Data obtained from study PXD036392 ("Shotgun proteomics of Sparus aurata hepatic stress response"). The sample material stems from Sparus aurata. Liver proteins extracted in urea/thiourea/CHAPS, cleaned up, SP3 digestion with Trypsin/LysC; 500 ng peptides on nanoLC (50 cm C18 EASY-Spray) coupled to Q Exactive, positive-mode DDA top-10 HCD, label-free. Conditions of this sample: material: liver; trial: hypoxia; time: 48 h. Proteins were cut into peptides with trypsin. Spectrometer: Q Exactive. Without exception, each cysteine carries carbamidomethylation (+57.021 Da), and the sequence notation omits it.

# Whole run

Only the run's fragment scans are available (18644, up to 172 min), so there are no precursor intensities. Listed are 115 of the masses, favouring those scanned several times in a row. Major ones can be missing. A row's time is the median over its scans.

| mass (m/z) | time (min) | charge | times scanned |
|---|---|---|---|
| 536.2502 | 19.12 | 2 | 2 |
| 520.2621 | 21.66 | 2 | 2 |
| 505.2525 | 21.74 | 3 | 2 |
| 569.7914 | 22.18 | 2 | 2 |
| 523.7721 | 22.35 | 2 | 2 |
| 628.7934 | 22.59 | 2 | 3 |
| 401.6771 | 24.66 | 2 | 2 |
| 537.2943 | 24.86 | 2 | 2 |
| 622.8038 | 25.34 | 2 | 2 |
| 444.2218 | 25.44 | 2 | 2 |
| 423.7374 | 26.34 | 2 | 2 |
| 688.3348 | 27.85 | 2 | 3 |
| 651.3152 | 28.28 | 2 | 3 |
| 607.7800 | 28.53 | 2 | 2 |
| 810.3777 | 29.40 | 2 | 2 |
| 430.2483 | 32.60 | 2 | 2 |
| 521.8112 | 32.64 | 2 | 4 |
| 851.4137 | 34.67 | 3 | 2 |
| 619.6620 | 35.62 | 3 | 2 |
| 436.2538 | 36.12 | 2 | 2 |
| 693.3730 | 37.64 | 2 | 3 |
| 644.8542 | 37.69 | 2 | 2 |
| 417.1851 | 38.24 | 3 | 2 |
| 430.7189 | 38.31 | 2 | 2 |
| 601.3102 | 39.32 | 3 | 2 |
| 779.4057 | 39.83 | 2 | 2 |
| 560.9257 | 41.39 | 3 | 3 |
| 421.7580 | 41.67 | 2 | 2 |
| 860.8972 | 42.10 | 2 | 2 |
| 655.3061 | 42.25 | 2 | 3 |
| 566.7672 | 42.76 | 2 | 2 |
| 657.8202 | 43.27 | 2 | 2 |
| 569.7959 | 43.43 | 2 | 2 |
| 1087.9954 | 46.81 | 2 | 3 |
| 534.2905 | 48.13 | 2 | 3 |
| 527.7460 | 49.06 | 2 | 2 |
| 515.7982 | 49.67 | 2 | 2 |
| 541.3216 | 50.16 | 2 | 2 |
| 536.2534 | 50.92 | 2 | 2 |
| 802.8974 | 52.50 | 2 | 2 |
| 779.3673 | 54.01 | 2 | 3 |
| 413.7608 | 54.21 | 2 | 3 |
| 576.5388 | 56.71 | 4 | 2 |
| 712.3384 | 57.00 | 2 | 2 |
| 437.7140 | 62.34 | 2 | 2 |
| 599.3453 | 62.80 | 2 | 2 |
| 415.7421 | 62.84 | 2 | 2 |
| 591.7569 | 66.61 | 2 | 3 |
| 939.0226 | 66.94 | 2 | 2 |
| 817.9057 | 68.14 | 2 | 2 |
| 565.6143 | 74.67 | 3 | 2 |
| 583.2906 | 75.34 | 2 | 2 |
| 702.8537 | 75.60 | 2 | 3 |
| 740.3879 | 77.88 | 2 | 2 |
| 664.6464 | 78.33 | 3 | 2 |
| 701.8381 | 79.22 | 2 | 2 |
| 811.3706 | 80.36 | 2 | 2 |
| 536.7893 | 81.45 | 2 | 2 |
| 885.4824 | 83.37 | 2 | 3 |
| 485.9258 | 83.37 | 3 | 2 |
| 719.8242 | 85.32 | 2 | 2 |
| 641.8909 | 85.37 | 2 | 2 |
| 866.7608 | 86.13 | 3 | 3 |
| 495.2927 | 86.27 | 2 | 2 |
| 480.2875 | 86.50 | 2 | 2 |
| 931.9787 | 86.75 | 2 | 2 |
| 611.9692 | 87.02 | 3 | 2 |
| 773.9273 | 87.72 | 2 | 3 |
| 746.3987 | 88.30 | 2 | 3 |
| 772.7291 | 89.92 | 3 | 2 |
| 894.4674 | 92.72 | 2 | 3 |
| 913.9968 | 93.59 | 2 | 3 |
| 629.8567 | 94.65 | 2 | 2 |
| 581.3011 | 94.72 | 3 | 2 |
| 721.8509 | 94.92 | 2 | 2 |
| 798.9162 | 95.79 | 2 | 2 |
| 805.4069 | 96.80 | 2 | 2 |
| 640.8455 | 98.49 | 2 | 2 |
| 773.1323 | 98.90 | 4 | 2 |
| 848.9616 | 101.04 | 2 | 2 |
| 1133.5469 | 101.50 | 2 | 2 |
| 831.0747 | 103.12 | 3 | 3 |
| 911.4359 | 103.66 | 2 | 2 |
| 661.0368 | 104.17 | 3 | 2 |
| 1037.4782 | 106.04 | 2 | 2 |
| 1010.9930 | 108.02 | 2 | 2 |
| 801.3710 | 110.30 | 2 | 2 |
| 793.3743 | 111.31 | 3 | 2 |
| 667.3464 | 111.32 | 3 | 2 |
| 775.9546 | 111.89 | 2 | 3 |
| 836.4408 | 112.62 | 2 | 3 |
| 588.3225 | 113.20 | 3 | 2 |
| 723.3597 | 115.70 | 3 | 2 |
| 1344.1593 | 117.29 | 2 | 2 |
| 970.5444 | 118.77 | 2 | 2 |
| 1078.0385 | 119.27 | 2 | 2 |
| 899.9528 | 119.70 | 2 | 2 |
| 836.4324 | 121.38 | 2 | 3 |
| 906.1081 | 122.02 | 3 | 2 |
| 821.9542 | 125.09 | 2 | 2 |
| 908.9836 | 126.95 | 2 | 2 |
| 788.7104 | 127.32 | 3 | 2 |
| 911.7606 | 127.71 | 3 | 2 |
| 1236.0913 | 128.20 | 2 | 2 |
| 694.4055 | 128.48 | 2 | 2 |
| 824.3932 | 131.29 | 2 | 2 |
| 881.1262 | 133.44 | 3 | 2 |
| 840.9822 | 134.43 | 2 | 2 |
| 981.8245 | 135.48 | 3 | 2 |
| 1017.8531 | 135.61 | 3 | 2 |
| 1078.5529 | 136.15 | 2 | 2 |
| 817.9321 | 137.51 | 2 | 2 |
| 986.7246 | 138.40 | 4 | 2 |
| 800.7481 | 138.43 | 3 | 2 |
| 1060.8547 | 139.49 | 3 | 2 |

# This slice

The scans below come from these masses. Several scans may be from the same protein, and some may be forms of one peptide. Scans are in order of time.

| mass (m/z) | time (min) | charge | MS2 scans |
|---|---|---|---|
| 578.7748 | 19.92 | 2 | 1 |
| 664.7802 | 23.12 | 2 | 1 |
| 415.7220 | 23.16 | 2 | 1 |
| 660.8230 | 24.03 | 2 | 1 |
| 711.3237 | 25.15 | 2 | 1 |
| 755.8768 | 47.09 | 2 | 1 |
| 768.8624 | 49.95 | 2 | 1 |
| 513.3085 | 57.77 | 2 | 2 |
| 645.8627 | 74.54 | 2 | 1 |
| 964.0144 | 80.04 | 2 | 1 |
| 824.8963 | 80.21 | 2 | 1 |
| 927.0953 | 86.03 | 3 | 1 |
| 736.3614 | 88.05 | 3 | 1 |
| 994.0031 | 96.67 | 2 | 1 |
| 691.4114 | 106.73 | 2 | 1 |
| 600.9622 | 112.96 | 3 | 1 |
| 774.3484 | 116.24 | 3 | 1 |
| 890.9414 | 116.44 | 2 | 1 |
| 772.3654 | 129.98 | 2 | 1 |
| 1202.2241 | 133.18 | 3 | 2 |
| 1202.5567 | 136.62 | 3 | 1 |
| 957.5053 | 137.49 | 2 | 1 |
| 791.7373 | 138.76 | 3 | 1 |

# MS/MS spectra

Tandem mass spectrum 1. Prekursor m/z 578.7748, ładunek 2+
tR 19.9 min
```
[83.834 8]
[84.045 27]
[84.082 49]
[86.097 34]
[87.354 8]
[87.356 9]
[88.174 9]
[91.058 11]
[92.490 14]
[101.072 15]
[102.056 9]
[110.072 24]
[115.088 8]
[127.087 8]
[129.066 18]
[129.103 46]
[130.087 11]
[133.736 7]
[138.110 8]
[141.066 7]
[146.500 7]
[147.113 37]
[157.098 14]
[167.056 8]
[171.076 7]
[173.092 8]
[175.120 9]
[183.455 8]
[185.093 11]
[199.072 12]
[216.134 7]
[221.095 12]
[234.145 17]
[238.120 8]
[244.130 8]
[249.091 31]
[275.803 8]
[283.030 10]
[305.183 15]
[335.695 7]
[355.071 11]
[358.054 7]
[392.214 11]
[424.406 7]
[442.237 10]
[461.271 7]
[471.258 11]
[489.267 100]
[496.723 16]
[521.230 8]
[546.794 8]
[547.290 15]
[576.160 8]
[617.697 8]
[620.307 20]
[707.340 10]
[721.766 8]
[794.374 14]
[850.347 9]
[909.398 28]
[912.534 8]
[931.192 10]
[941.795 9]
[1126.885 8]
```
First choice: unidentified
A peptide near this m/z would explain some peaks: M[+15.9949]TDSSMPSASK (2+), giving y1 = 147.113 | y2 = 234.145 | b2 = 249.091 | y3 = 305.183 | y4 = 392.214 | y5 = 489.267 | y6 = 620.307 | y7 = 707.340 | y8 = 794.374 | y9 = 909.398

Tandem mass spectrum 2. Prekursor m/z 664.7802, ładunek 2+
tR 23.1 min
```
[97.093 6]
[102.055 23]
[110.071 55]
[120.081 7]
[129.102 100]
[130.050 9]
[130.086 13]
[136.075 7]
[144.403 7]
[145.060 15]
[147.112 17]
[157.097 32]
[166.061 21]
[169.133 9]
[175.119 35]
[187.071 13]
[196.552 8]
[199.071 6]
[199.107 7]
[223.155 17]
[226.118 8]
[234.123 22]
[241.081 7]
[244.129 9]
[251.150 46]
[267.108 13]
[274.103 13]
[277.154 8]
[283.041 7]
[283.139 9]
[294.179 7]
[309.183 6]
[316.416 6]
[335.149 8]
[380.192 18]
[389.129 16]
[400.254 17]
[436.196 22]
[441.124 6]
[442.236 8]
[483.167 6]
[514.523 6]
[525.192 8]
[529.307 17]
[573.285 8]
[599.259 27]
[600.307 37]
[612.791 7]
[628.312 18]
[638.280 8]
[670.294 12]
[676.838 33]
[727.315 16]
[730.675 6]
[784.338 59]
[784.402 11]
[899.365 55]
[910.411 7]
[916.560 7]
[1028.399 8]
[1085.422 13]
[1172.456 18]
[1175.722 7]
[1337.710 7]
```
First choice: GVSGEDGGAYTCR - very strong, 99%
Fragment ions: imm E = 102.055 | a2 = 129.102 | imm Y = 136.075 | internal SG = 145.060 | b2 = 157.097 | y1 = 175.119 | internal GE = 187.071 | b3-H2O = 226.118 | b3 = 244.129 | internal SGE = 274.103 | b4-H2O = 283.139 | y2 = 335.149 | internal SGED = 389.129 | y3 = 436.196 | y4 = 599.259 | y5 = 670.294 | y6 = 727.315 | y7 = 784.338 | y8 = 899.365 | y9 = 1028.399 | y10 = 1085.422 | y11 = 1172.456

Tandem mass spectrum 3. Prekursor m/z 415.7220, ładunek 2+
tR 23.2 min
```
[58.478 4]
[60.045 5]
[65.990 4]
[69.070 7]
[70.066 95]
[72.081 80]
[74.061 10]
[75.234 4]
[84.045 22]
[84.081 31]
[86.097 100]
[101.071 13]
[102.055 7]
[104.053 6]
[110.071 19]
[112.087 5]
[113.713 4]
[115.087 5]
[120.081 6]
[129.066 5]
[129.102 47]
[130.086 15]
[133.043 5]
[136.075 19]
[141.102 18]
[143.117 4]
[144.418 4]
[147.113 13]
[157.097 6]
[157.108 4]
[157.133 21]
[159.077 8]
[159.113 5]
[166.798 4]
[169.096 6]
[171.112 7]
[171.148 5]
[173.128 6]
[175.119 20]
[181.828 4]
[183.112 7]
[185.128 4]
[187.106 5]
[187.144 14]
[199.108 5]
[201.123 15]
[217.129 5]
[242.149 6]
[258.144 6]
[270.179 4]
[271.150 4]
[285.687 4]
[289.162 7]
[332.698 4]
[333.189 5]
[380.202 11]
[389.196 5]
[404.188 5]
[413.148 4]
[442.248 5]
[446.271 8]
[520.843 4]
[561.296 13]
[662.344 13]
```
First choice: APTDLTGR - very strong, 99%
Fragment ions: imm P = 70.066 | imm T = 74.061 | imm L/I = 86.097 | imm R-NH3 = 112.087 | a2 = 141.102 | y1-H2O = 157.108 | b2 = 169.096 | y1 = 175.119 | a3 = 242.149 | y3 = 333.189 | y7++ = 380.202 | y4 = 446.271 | y5 = 561.296 | y6 = 662.344

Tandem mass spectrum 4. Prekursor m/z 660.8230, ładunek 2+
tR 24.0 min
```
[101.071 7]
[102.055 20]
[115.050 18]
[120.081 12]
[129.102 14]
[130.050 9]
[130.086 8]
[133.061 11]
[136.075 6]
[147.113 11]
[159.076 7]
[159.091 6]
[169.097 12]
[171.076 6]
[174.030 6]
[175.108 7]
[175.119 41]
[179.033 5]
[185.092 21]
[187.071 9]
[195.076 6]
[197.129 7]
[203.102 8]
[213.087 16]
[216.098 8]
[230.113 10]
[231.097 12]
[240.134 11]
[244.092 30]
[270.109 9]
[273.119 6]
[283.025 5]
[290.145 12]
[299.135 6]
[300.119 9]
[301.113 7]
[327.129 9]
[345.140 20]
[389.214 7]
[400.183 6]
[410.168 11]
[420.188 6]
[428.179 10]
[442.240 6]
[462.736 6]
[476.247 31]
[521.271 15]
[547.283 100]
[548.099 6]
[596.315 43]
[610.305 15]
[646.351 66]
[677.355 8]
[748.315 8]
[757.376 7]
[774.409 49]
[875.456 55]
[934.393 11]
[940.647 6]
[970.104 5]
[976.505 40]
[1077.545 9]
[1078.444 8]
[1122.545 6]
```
First choice: GGETTTQVASVDR - very strong, 99%
Fragment ions: imm Q = 101.071 | imm E = 102.055 | b2 = 115.050 | internal AS = 159.076 | internal TT-CO = 175.108 | y1 = 175.119 | internal TT-H2O = 185.092 | internal GE = 187.071 | internal TT = 203.102 | internal ET-H2O = 213.087 | a3 = 216.098 | internal TQ = 230.113 | internal ET = 231.097 | b3 = 244.092 | y2-NH3 = 273.119 | y2 = 290.145 | b4-H2O = 327.129 | b4 = 345.140 | y3 = 389.214 | b5-H2O = 428.179 | y4 = 476.247 | y5 = 547.283 | y6 = 646.351 | y7-NH3 = 757.376 | y7 = 774.409 | y8 = 875.456 | y9 = 976.505 | y10 = 1077.545
Probably mixed in: DQGSWNNNCAR (2+), giving b3 = 301.113 | y6 = 748.315 | y7 = 934.393 | y9 = 1078.444

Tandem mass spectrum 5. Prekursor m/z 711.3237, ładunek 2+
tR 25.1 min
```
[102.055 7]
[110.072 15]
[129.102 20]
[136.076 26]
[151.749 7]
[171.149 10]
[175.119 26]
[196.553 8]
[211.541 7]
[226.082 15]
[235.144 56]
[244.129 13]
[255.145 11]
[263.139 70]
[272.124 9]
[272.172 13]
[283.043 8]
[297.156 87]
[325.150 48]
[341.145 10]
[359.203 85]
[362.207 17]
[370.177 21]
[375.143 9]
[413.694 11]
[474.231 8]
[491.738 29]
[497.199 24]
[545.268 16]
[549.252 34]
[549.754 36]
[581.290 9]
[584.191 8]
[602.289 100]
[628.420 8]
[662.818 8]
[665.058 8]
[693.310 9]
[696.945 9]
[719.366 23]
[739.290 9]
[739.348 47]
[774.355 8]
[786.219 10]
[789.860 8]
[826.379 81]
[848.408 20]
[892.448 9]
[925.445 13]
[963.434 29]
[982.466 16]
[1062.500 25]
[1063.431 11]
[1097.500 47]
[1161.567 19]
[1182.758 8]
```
First choice: none found

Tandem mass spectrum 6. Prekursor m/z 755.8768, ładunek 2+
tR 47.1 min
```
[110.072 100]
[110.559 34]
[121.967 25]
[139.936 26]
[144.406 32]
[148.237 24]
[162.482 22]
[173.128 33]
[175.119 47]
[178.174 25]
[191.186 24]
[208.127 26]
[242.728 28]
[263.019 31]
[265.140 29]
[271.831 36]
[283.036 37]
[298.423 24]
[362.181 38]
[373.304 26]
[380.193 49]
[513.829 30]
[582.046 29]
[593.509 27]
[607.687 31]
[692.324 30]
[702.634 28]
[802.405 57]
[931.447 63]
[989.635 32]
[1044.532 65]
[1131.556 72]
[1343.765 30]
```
First choice: EIHSLEEVNAVDR - strong, 90%
Fragment ions: imm H = 110.072 | y1 = 175.119 | b3-H2O = 362.181 | b3 = 380.193 | y7 = 802.405 | y8 = 931.447 | y9 = 1044.532 | y10 = 1131.556

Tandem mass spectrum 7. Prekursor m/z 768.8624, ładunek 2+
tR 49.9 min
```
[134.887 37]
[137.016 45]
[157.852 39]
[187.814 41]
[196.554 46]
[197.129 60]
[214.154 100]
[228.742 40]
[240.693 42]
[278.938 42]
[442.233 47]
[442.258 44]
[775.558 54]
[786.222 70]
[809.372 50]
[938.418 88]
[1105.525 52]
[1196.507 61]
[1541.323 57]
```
First choice: QIVEEEEEVNYR - strong, 90%
Fragment ions: a2 = 214.154 | y6 = 809.372 | y7 = 938.418 | y9 = 1196.507

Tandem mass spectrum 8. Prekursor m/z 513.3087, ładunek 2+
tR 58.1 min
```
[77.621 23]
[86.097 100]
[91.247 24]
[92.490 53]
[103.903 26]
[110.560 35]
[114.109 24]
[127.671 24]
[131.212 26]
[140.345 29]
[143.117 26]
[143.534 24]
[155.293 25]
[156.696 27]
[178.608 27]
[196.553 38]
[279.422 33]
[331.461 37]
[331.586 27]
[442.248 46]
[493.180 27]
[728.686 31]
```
First choice: AKNQLPQVK - weak, 60%
Fragment ions: imm L/I = 86.097 | b4 = 442.248

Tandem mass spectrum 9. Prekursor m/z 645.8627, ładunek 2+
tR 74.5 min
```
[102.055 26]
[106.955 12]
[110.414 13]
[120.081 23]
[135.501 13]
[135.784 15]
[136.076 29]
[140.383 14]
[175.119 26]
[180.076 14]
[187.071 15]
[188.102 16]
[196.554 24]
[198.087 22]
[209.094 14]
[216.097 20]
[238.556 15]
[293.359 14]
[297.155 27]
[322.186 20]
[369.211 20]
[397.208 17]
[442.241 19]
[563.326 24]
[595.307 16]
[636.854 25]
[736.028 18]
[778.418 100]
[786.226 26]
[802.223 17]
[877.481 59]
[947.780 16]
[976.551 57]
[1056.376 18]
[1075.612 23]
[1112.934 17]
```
First choice: QSVVVSQQLFR - very strong, 99%
Fragment ions: imm F = 120.081 | y1 = 175.119 | a2 = 188.102 | b2-H2O = 198.087 | b2 = 216.097 | b3-H2O = 297.155 | y2 = 322.186 | b4-NH3 = 397.208 | y4 = 563.326 | parent-H2O++ = 636.854 | y6 = 778.418 | y7 = 877.481 | y8 = 976.551 | y9 = 1075.612

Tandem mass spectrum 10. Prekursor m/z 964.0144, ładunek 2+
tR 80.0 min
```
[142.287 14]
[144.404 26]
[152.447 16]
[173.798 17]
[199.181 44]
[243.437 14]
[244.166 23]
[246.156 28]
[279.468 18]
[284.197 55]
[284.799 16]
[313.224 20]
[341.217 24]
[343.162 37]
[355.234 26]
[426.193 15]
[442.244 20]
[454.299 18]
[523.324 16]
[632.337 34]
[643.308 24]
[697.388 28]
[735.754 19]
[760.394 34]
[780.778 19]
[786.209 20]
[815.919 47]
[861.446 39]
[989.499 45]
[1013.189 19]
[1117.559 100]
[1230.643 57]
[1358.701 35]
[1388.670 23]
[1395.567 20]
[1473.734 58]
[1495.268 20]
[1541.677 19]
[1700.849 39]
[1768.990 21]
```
First choice: IIGAVDQIQQTQSGLEAR - very strong, 99%
Fragment ions: a2 = 199.181 | y2 = 246.156 | b3 = 284.197 | internal IGAV = 341.217 | internal VDQ = 343.162 | b4 = 355.234 | b5 = 454.299 | y6 = 632.337 | b7 = 697.388 | y7 = 760.394 | y8 = 861.446 | y9 = 989.499 | y10 = 1117.559 | y11 = 1230.643 | y12 = 1358.701 | y13 = 1473.734 | y16 = 1700.849

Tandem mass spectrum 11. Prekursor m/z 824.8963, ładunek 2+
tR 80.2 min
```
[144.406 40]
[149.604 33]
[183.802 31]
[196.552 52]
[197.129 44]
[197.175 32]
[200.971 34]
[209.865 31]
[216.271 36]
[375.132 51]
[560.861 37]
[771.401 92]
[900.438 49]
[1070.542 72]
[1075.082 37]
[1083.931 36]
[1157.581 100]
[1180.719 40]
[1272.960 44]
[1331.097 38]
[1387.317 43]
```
First choice: SSMSVSGLEPELQER - strong, 90%
Fragment ions: b4-H2O = 375.132 | y6 = 771.401 | y7 = 900.438 | y9 = 1070.542 | y10 = 1157.581

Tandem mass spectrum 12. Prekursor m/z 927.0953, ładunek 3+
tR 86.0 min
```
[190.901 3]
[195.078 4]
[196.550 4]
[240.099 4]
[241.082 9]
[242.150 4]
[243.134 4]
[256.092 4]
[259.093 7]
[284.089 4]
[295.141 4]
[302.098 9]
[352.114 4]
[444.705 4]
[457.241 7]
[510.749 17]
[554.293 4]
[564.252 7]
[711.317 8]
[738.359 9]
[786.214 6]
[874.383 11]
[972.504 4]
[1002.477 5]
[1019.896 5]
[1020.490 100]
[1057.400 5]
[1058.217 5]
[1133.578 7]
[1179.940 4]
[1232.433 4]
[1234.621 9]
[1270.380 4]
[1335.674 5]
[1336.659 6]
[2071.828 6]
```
First choice: GDEEEDGTLELQQTTIPGQSGHFYK - strong, 90%
Fragment ions: internal EE-H2O = 241.082 | internal LQ = 242.150 | internal LE = 243.134 | internal EE = 259.093 | b3-H2O = 284.089 | b3 = 302.098 | y3 = 457.241 | y9++ = 510.749 | internal PGQSGH = 564.252 | y6 = 738.359 | y9-H2O = 1002.477 | y9 = 1020.490 | b10-H2O = 1057.400 | y10 = 1133.578 | y11 = 1234.621 | y12 = 1335.674

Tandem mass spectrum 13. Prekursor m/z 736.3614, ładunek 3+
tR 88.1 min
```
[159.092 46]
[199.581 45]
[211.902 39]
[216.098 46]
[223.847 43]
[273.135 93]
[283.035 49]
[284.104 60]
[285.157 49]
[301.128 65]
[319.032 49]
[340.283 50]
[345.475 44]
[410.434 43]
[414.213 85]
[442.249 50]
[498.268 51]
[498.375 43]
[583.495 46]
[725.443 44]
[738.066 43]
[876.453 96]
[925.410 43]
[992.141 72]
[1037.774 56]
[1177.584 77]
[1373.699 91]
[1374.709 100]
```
First choice: NWLAEGYPVTAEYSKPEPR - strong, 90%
Fragment ions: imm W = 159.092 | a2 = 273.135 | b2-NH3 = 284.104 | b2 = 301.128 | b3 = 414.213 | y4 = 498.268 | y7 = 876.453 | y10 = 1177.584 | y12 = 1373.699 | y12 M+1 = 1374.709

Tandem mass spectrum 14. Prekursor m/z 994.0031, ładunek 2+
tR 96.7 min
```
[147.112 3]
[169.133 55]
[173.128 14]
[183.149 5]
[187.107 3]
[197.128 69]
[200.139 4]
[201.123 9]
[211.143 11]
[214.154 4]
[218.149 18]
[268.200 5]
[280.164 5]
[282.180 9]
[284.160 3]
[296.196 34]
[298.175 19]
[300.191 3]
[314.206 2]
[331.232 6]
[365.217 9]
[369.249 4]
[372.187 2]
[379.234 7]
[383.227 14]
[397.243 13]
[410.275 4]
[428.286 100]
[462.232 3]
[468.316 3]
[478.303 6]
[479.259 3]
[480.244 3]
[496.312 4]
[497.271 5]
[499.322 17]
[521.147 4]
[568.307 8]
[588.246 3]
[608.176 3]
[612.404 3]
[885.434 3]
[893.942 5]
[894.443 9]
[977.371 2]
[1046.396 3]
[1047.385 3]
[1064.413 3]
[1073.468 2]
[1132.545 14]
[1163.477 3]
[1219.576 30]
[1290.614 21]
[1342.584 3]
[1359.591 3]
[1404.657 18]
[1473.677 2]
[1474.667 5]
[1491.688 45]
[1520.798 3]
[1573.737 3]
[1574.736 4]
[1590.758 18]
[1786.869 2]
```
First choice: SLVPVPDKM[+15.9949]SAVEDLENK - weak, 60%
Fragment ions: y1 = 147.112 | a2 = 173.128 | b2 = 201.123 | b3-H2O = 282.180 | internal VPV = 296.196 | b3 = 300.191 | a4 = 369.249 | y3-H2O = 372.187 | b4-H2O = 379.234 | b4 = 397.243 | a5 = 468.316 | b5-H2O = 478.303 | b5 = 496.312 | y16-NH3++ = 885.434 | y16++ = 893.942 | y16++ M+1 = 894.443 | y13-H2O = 1473.677 | y13-NH3 = 1474.667 | y13 = 1491.688 | y14-NH3 = 1573.737 | y14-NH3 M+1 = 1574.736 | y14 = 1590.758 | y16 = 1786.869

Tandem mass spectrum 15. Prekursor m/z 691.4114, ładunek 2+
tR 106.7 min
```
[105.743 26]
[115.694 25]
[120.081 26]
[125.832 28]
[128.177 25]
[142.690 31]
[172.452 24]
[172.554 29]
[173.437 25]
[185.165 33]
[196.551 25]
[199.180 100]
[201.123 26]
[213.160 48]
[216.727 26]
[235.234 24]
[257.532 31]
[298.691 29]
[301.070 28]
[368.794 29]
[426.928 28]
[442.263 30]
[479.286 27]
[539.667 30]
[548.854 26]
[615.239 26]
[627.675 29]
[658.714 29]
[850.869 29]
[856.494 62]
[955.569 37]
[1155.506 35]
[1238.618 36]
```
First choice: VLVDVGNVIAINR - strong, 90%
Fragment ions: a2 = 185.165 | b2 = 213.160 | y8 = 856.494 | y9 = 955.569

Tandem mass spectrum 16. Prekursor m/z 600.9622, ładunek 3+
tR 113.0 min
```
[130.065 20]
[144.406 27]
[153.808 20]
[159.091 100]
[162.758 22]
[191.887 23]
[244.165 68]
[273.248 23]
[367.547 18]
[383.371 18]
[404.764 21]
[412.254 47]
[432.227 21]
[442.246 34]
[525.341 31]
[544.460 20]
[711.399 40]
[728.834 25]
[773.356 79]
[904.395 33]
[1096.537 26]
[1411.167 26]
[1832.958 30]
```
First choice: TREAWEMWADIPAPK - strong, 90%
Fragment ions: imm W = 159.091 | y2 = 244.165 | y4 = 412.254 | y5 = 525.341 | y7 = 711.399 | b6 = 773.356 | b7 = 904.395

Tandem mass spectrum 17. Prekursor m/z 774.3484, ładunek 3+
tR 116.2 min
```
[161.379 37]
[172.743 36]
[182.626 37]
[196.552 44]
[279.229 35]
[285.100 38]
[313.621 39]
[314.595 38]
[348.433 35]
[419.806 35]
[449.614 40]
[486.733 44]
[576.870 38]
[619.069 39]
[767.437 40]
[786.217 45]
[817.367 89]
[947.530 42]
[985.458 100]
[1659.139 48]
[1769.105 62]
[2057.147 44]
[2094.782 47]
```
First choice: no reliable match

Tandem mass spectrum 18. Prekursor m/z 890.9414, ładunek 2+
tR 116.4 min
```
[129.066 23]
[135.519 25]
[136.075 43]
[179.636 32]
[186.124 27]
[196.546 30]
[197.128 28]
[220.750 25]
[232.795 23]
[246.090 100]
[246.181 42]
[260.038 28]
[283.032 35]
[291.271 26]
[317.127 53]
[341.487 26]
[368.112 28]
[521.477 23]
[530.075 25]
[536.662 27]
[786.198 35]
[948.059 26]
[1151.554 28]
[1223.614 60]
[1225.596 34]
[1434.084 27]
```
First choice: MNAQLSEYQELLDVK - strong, 90%
Fragment ions: imm Y = 136.075 | b2 = 246.090 | y2 = 246.181 | b3 = 317.127 | y10 = 1223.614

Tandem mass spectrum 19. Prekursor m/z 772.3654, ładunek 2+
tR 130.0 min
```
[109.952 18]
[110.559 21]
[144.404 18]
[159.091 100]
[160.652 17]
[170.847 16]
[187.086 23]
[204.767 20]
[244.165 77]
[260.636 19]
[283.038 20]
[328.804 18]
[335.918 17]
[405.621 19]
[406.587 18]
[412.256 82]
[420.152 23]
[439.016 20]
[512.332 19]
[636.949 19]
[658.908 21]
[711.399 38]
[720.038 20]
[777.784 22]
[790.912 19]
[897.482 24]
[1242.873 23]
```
Against scan 16, this peptide measures about 257.15 Da lighter. Shared peaks include scan 16's y2, y4 and y7.
First choice: EAWEMWADIPAPK - strong, 90%
Fragment ions: imm W = 159.091 | y2 = 244.165 | y4 = 412.256 | y7 = 711.399 | y8 = 897.482

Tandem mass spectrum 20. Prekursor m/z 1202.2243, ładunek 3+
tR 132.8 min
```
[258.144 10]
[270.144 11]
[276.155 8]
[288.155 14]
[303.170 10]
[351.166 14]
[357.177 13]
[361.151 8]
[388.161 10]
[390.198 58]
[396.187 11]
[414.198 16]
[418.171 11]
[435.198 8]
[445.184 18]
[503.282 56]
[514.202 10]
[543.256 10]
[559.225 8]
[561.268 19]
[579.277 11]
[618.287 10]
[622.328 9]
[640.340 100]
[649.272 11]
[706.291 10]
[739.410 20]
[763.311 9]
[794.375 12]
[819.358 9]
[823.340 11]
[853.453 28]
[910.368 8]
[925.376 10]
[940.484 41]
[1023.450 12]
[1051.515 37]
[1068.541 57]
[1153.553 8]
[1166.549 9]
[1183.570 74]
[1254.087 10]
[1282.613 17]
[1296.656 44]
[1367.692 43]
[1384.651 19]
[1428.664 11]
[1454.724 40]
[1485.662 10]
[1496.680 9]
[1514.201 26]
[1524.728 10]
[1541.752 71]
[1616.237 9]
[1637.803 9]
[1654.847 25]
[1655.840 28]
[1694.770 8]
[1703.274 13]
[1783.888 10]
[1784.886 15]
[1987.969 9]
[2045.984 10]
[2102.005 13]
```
First choice: TVSSGFGGGSGFGGGSGFGGGFELSSALDQSNVHLNEK - very strong, 99%
Fragment ions: y2-H2O = 258.144 | b3-H2O = 270.144 | y2 = 276.155 | b3 = 288.155 | b4-H2O = 357.177 | y3 = 390.198 | b5-H2O = 414.198 | y4 = 503.282 | b6-H2O = 561.268 | b6 = 579.277 | b7-H2O = 618.287 | y5-H2O = 622.328 | y5 = 640.340 | y6 = 739.410 | b10-H2O = 819.358 | y7 = 853.453 | y8 = 940.484 | b12-H2O = 1023.450 | y20++ = 1051.515 | y9 = 1068.541 | y22++ = 1153.553 | y10-NH3 = 1166.549 | y10 = 1183.570 | y25++ = 1254.087 | y26++ = 1282.613 | y11 = 1296.656 | y12 = 1367.692 | y28++ = 1384.651 | y13 = 1454.724 | y14-NH3 = 1524.728 | y14 = 1541.752 | y15-NH3 = 1637.803 | y15 = 1654.847 | y15 M+1 = 1655.840 | y16 = 1783.888 | y16 M+1 = 1784.886 | y18 = 1987.969 | y20 = 2102.005

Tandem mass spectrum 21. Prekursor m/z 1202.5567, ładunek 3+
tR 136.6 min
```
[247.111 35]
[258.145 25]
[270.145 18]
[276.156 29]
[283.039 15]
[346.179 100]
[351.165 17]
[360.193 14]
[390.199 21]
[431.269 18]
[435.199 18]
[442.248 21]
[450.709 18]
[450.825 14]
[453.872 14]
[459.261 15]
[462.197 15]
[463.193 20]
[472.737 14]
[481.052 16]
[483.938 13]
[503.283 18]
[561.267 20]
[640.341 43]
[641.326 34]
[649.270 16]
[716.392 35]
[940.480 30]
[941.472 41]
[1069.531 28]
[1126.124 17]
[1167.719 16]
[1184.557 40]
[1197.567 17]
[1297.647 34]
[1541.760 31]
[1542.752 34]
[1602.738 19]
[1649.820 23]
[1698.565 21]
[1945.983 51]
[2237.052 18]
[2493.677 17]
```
Relative to scan 20, this peptide measures about 1.00 Da heavier. Shared peaks include scan 20's y2, y3, y4 and y5. Shifted by that mass: that scan's y8 to 941.472, y9 to 1069.531, y10 to 1184.557, y11 to 1297.647, y14 to 1542.752.
First choice: TVSSGFGGGSGFGGGSGFGGGFELSSALDQSN[+0.9840]VHLNEK - moderate, 65%; or TVSSGFGGGSGFGGGSGFGGGFELSSALDQ[+0.9840]SNVHLNEK - very weak, 10%
Fragment ions, taking the likeliest candidate: y2-H2O = 258.145 | b3-H2O = 270.145 | y2 = 276.156 | y3 = 390.199 | y4 = 503.283 | b6-H2O = 561.267 | y5 = 640.341 | y8 = 941.472 | y9 = 1069.531 | y10 = 1184.557 | y23++ = 1197.567 | y11 = 1297.647 | y14 = 1542.752

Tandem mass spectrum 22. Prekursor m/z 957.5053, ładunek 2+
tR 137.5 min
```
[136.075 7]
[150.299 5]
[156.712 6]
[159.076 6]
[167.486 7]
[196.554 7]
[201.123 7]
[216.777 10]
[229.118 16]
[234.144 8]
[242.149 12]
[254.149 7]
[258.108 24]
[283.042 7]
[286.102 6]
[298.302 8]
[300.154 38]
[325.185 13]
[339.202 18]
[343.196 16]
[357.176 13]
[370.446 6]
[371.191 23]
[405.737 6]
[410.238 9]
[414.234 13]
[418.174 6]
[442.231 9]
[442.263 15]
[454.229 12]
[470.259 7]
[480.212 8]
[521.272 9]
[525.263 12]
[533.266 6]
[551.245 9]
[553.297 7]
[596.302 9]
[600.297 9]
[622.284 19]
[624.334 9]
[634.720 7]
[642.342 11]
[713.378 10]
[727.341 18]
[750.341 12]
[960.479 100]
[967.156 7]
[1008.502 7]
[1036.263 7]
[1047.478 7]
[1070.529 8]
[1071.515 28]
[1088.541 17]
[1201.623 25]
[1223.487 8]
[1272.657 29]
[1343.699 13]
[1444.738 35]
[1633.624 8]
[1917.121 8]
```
First choice: LDAAVTAALQPLQAAMDSK - very strong, 99%
Fragment ions: a2 = 201.123 | b2 = 229.118 | y2 = 234.144 | internal LQ = 242.149 | internal DAA = 258.108 | b3 = 300.154 | internal LQP = 339.202 | a4 = 343.196 | internal DAAV = 357.176 | b4 = 371.191 | internal ALQP = 410.238 | a5 = 442.263 | b5 = 470.259 | y4 = 480.212 | y5 = 551.245 | b6-H2O = 553.297 | y6 = 622.284 | b7-H2O = 624.334 | b7 = 642.342 | b8 = 713.378 | y7 = 750.341 | y9 = 960.479 | y10-H2O = 1070.529 | y10-NH3 = 1071.515 | y10 = 1088.541 | y11 = 1201.623 | y12 = 1272.657 | y13 = 1343.699 | y14 = 1444.738

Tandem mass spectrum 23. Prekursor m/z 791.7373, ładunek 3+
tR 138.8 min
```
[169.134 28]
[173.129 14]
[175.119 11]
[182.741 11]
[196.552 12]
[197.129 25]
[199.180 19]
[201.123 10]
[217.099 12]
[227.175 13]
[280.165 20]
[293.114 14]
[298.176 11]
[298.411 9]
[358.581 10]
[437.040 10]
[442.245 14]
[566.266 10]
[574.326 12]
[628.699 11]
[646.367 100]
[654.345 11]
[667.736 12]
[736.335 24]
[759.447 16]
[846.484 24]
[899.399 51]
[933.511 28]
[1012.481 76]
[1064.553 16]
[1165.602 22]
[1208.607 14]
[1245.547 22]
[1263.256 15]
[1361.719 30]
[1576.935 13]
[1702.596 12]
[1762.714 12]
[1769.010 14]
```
First choice: HN[+0.9840]GAQNLYIPVTMSSIPVFQR - strong, 85%; or HNGAQN[+0.9840]LYIPVTMSSIPVFQR - very weak, 10%
Fragment ions, taking the likeliest candidate: internal PV-CO = 169.134 | internal VT-CO = 173.129 | y1 = 175.119 | internal PV = 197.129 | internal VT = 201.123 | internal PVT-H2O = 280.165 | internal PVT = 298.176 | y5 = 646.367 | b7 = 736.335 | y6 = 759.447 | y7 = 846.484 | b8 = 899.399 | y8 = 933.511 | b9 = 1012.481 | y9 = 1064.553 | y10 = 1165.602 | b11 = 1208.607 | y12 = 1361.719

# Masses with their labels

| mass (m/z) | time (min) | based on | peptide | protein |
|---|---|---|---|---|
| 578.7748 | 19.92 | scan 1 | unlabelled | - |
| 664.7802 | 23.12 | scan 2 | GVSGEDGGAYTCR | ptgfrnb |
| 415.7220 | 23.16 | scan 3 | APTDLTGR | CARS1 |
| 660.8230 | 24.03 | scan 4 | GGETTTQVASVDR | ptgfrnb |
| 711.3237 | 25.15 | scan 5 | unlabelled | - |
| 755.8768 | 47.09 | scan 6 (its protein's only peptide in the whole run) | EIHSLEEVNAVDR | ERP44 (rests on one peptide) |
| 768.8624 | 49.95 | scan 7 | QIVEEEEEVNYR | IYD |
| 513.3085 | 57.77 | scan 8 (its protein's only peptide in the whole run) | AKNQLPQVK (uncertain) | ADARB2, if the peptide is right (rests on one peptide) |
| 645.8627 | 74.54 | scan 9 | QSVVVSQQLFR | MTHFS |
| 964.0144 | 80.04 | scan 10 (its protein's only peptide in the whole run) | IIGAVDQIQQTQSGLEAR | CAVIN1 (rests on one peptide) |
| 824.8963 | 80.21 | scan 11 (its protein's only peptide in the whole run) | SSMSVSGLEPELQER | SFXN3 (rests on one peptide) |
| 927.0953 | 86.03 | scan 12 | GDEEEDGTLELQQTTIPGQSGHFYK | RPN1 |
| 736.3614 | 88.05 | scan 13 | NWLAEGYPVTAEYSKPEPR | TST |
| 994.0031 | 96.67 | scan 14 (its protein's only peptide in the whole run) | SLVPVPDKM[+15.9949]SAVEDLENK (uncertain) | Uncharacterized LOC115578787 (A0A671VS94), if the peptide is right (rests on one peptide) |
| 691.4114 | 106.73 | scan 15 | VLVDVGNVIAINR | a variant or close relative of Grass carp reovirus (GCRV)-induced gene 2i (A0A671XFE0) |
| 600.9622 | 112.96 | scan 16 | TREAWEMWADIPAPK | ALDH7A1 |
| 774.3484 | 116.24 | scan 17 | unlabelled | - |
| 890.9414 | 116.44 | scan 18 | MNAQLSEYQELLDVK | LMNB2 |
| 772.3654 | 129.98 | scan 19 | EAWEMWADIPAPK | ALDH7A1 |
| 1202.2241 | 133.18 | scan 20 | TVSSGFGGGSGFGGGSGFGGGFELSSALDQSNVHLNEK | krt94 (or a close relative) |
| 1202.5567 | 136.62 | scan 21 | TVSSGFGGGSGFGGGSGFGGGFELSSALDQSN[+0.9840]VHLNEK (uncertain) | krt94 (or a close relative), if the peptide is right |
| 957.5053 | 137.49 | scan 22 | LDAAVTAALQPLQAAMDSK | CARS1 |
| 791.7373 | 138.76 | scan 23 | HN[+0.9840]GAQNLYIPVTMSSIPVFQR (site uncertain) | GANAB |

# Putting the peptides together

- Scans 2 and 4: 2 peptides of Ig-like domain-containing protein (ptgfrnb, A0A671UZZ7). These scans cover residues 312-324 and 695-707 of its 835 residues.
- Scans 3 and 22: 2 peptides of Cysteine--tRNA ligase, cytoplasmic (CARS1, A0A671X7Q2). These scans cover residues 242-260 and 559-566 of its 832 residues.
- Scans 16 and 19: 2 peptides of aldehyde dehydrogenase (NAD(+)) (ALDH7A1, A0A671URL5). These scans cover residues 86-100 of its 467 residues.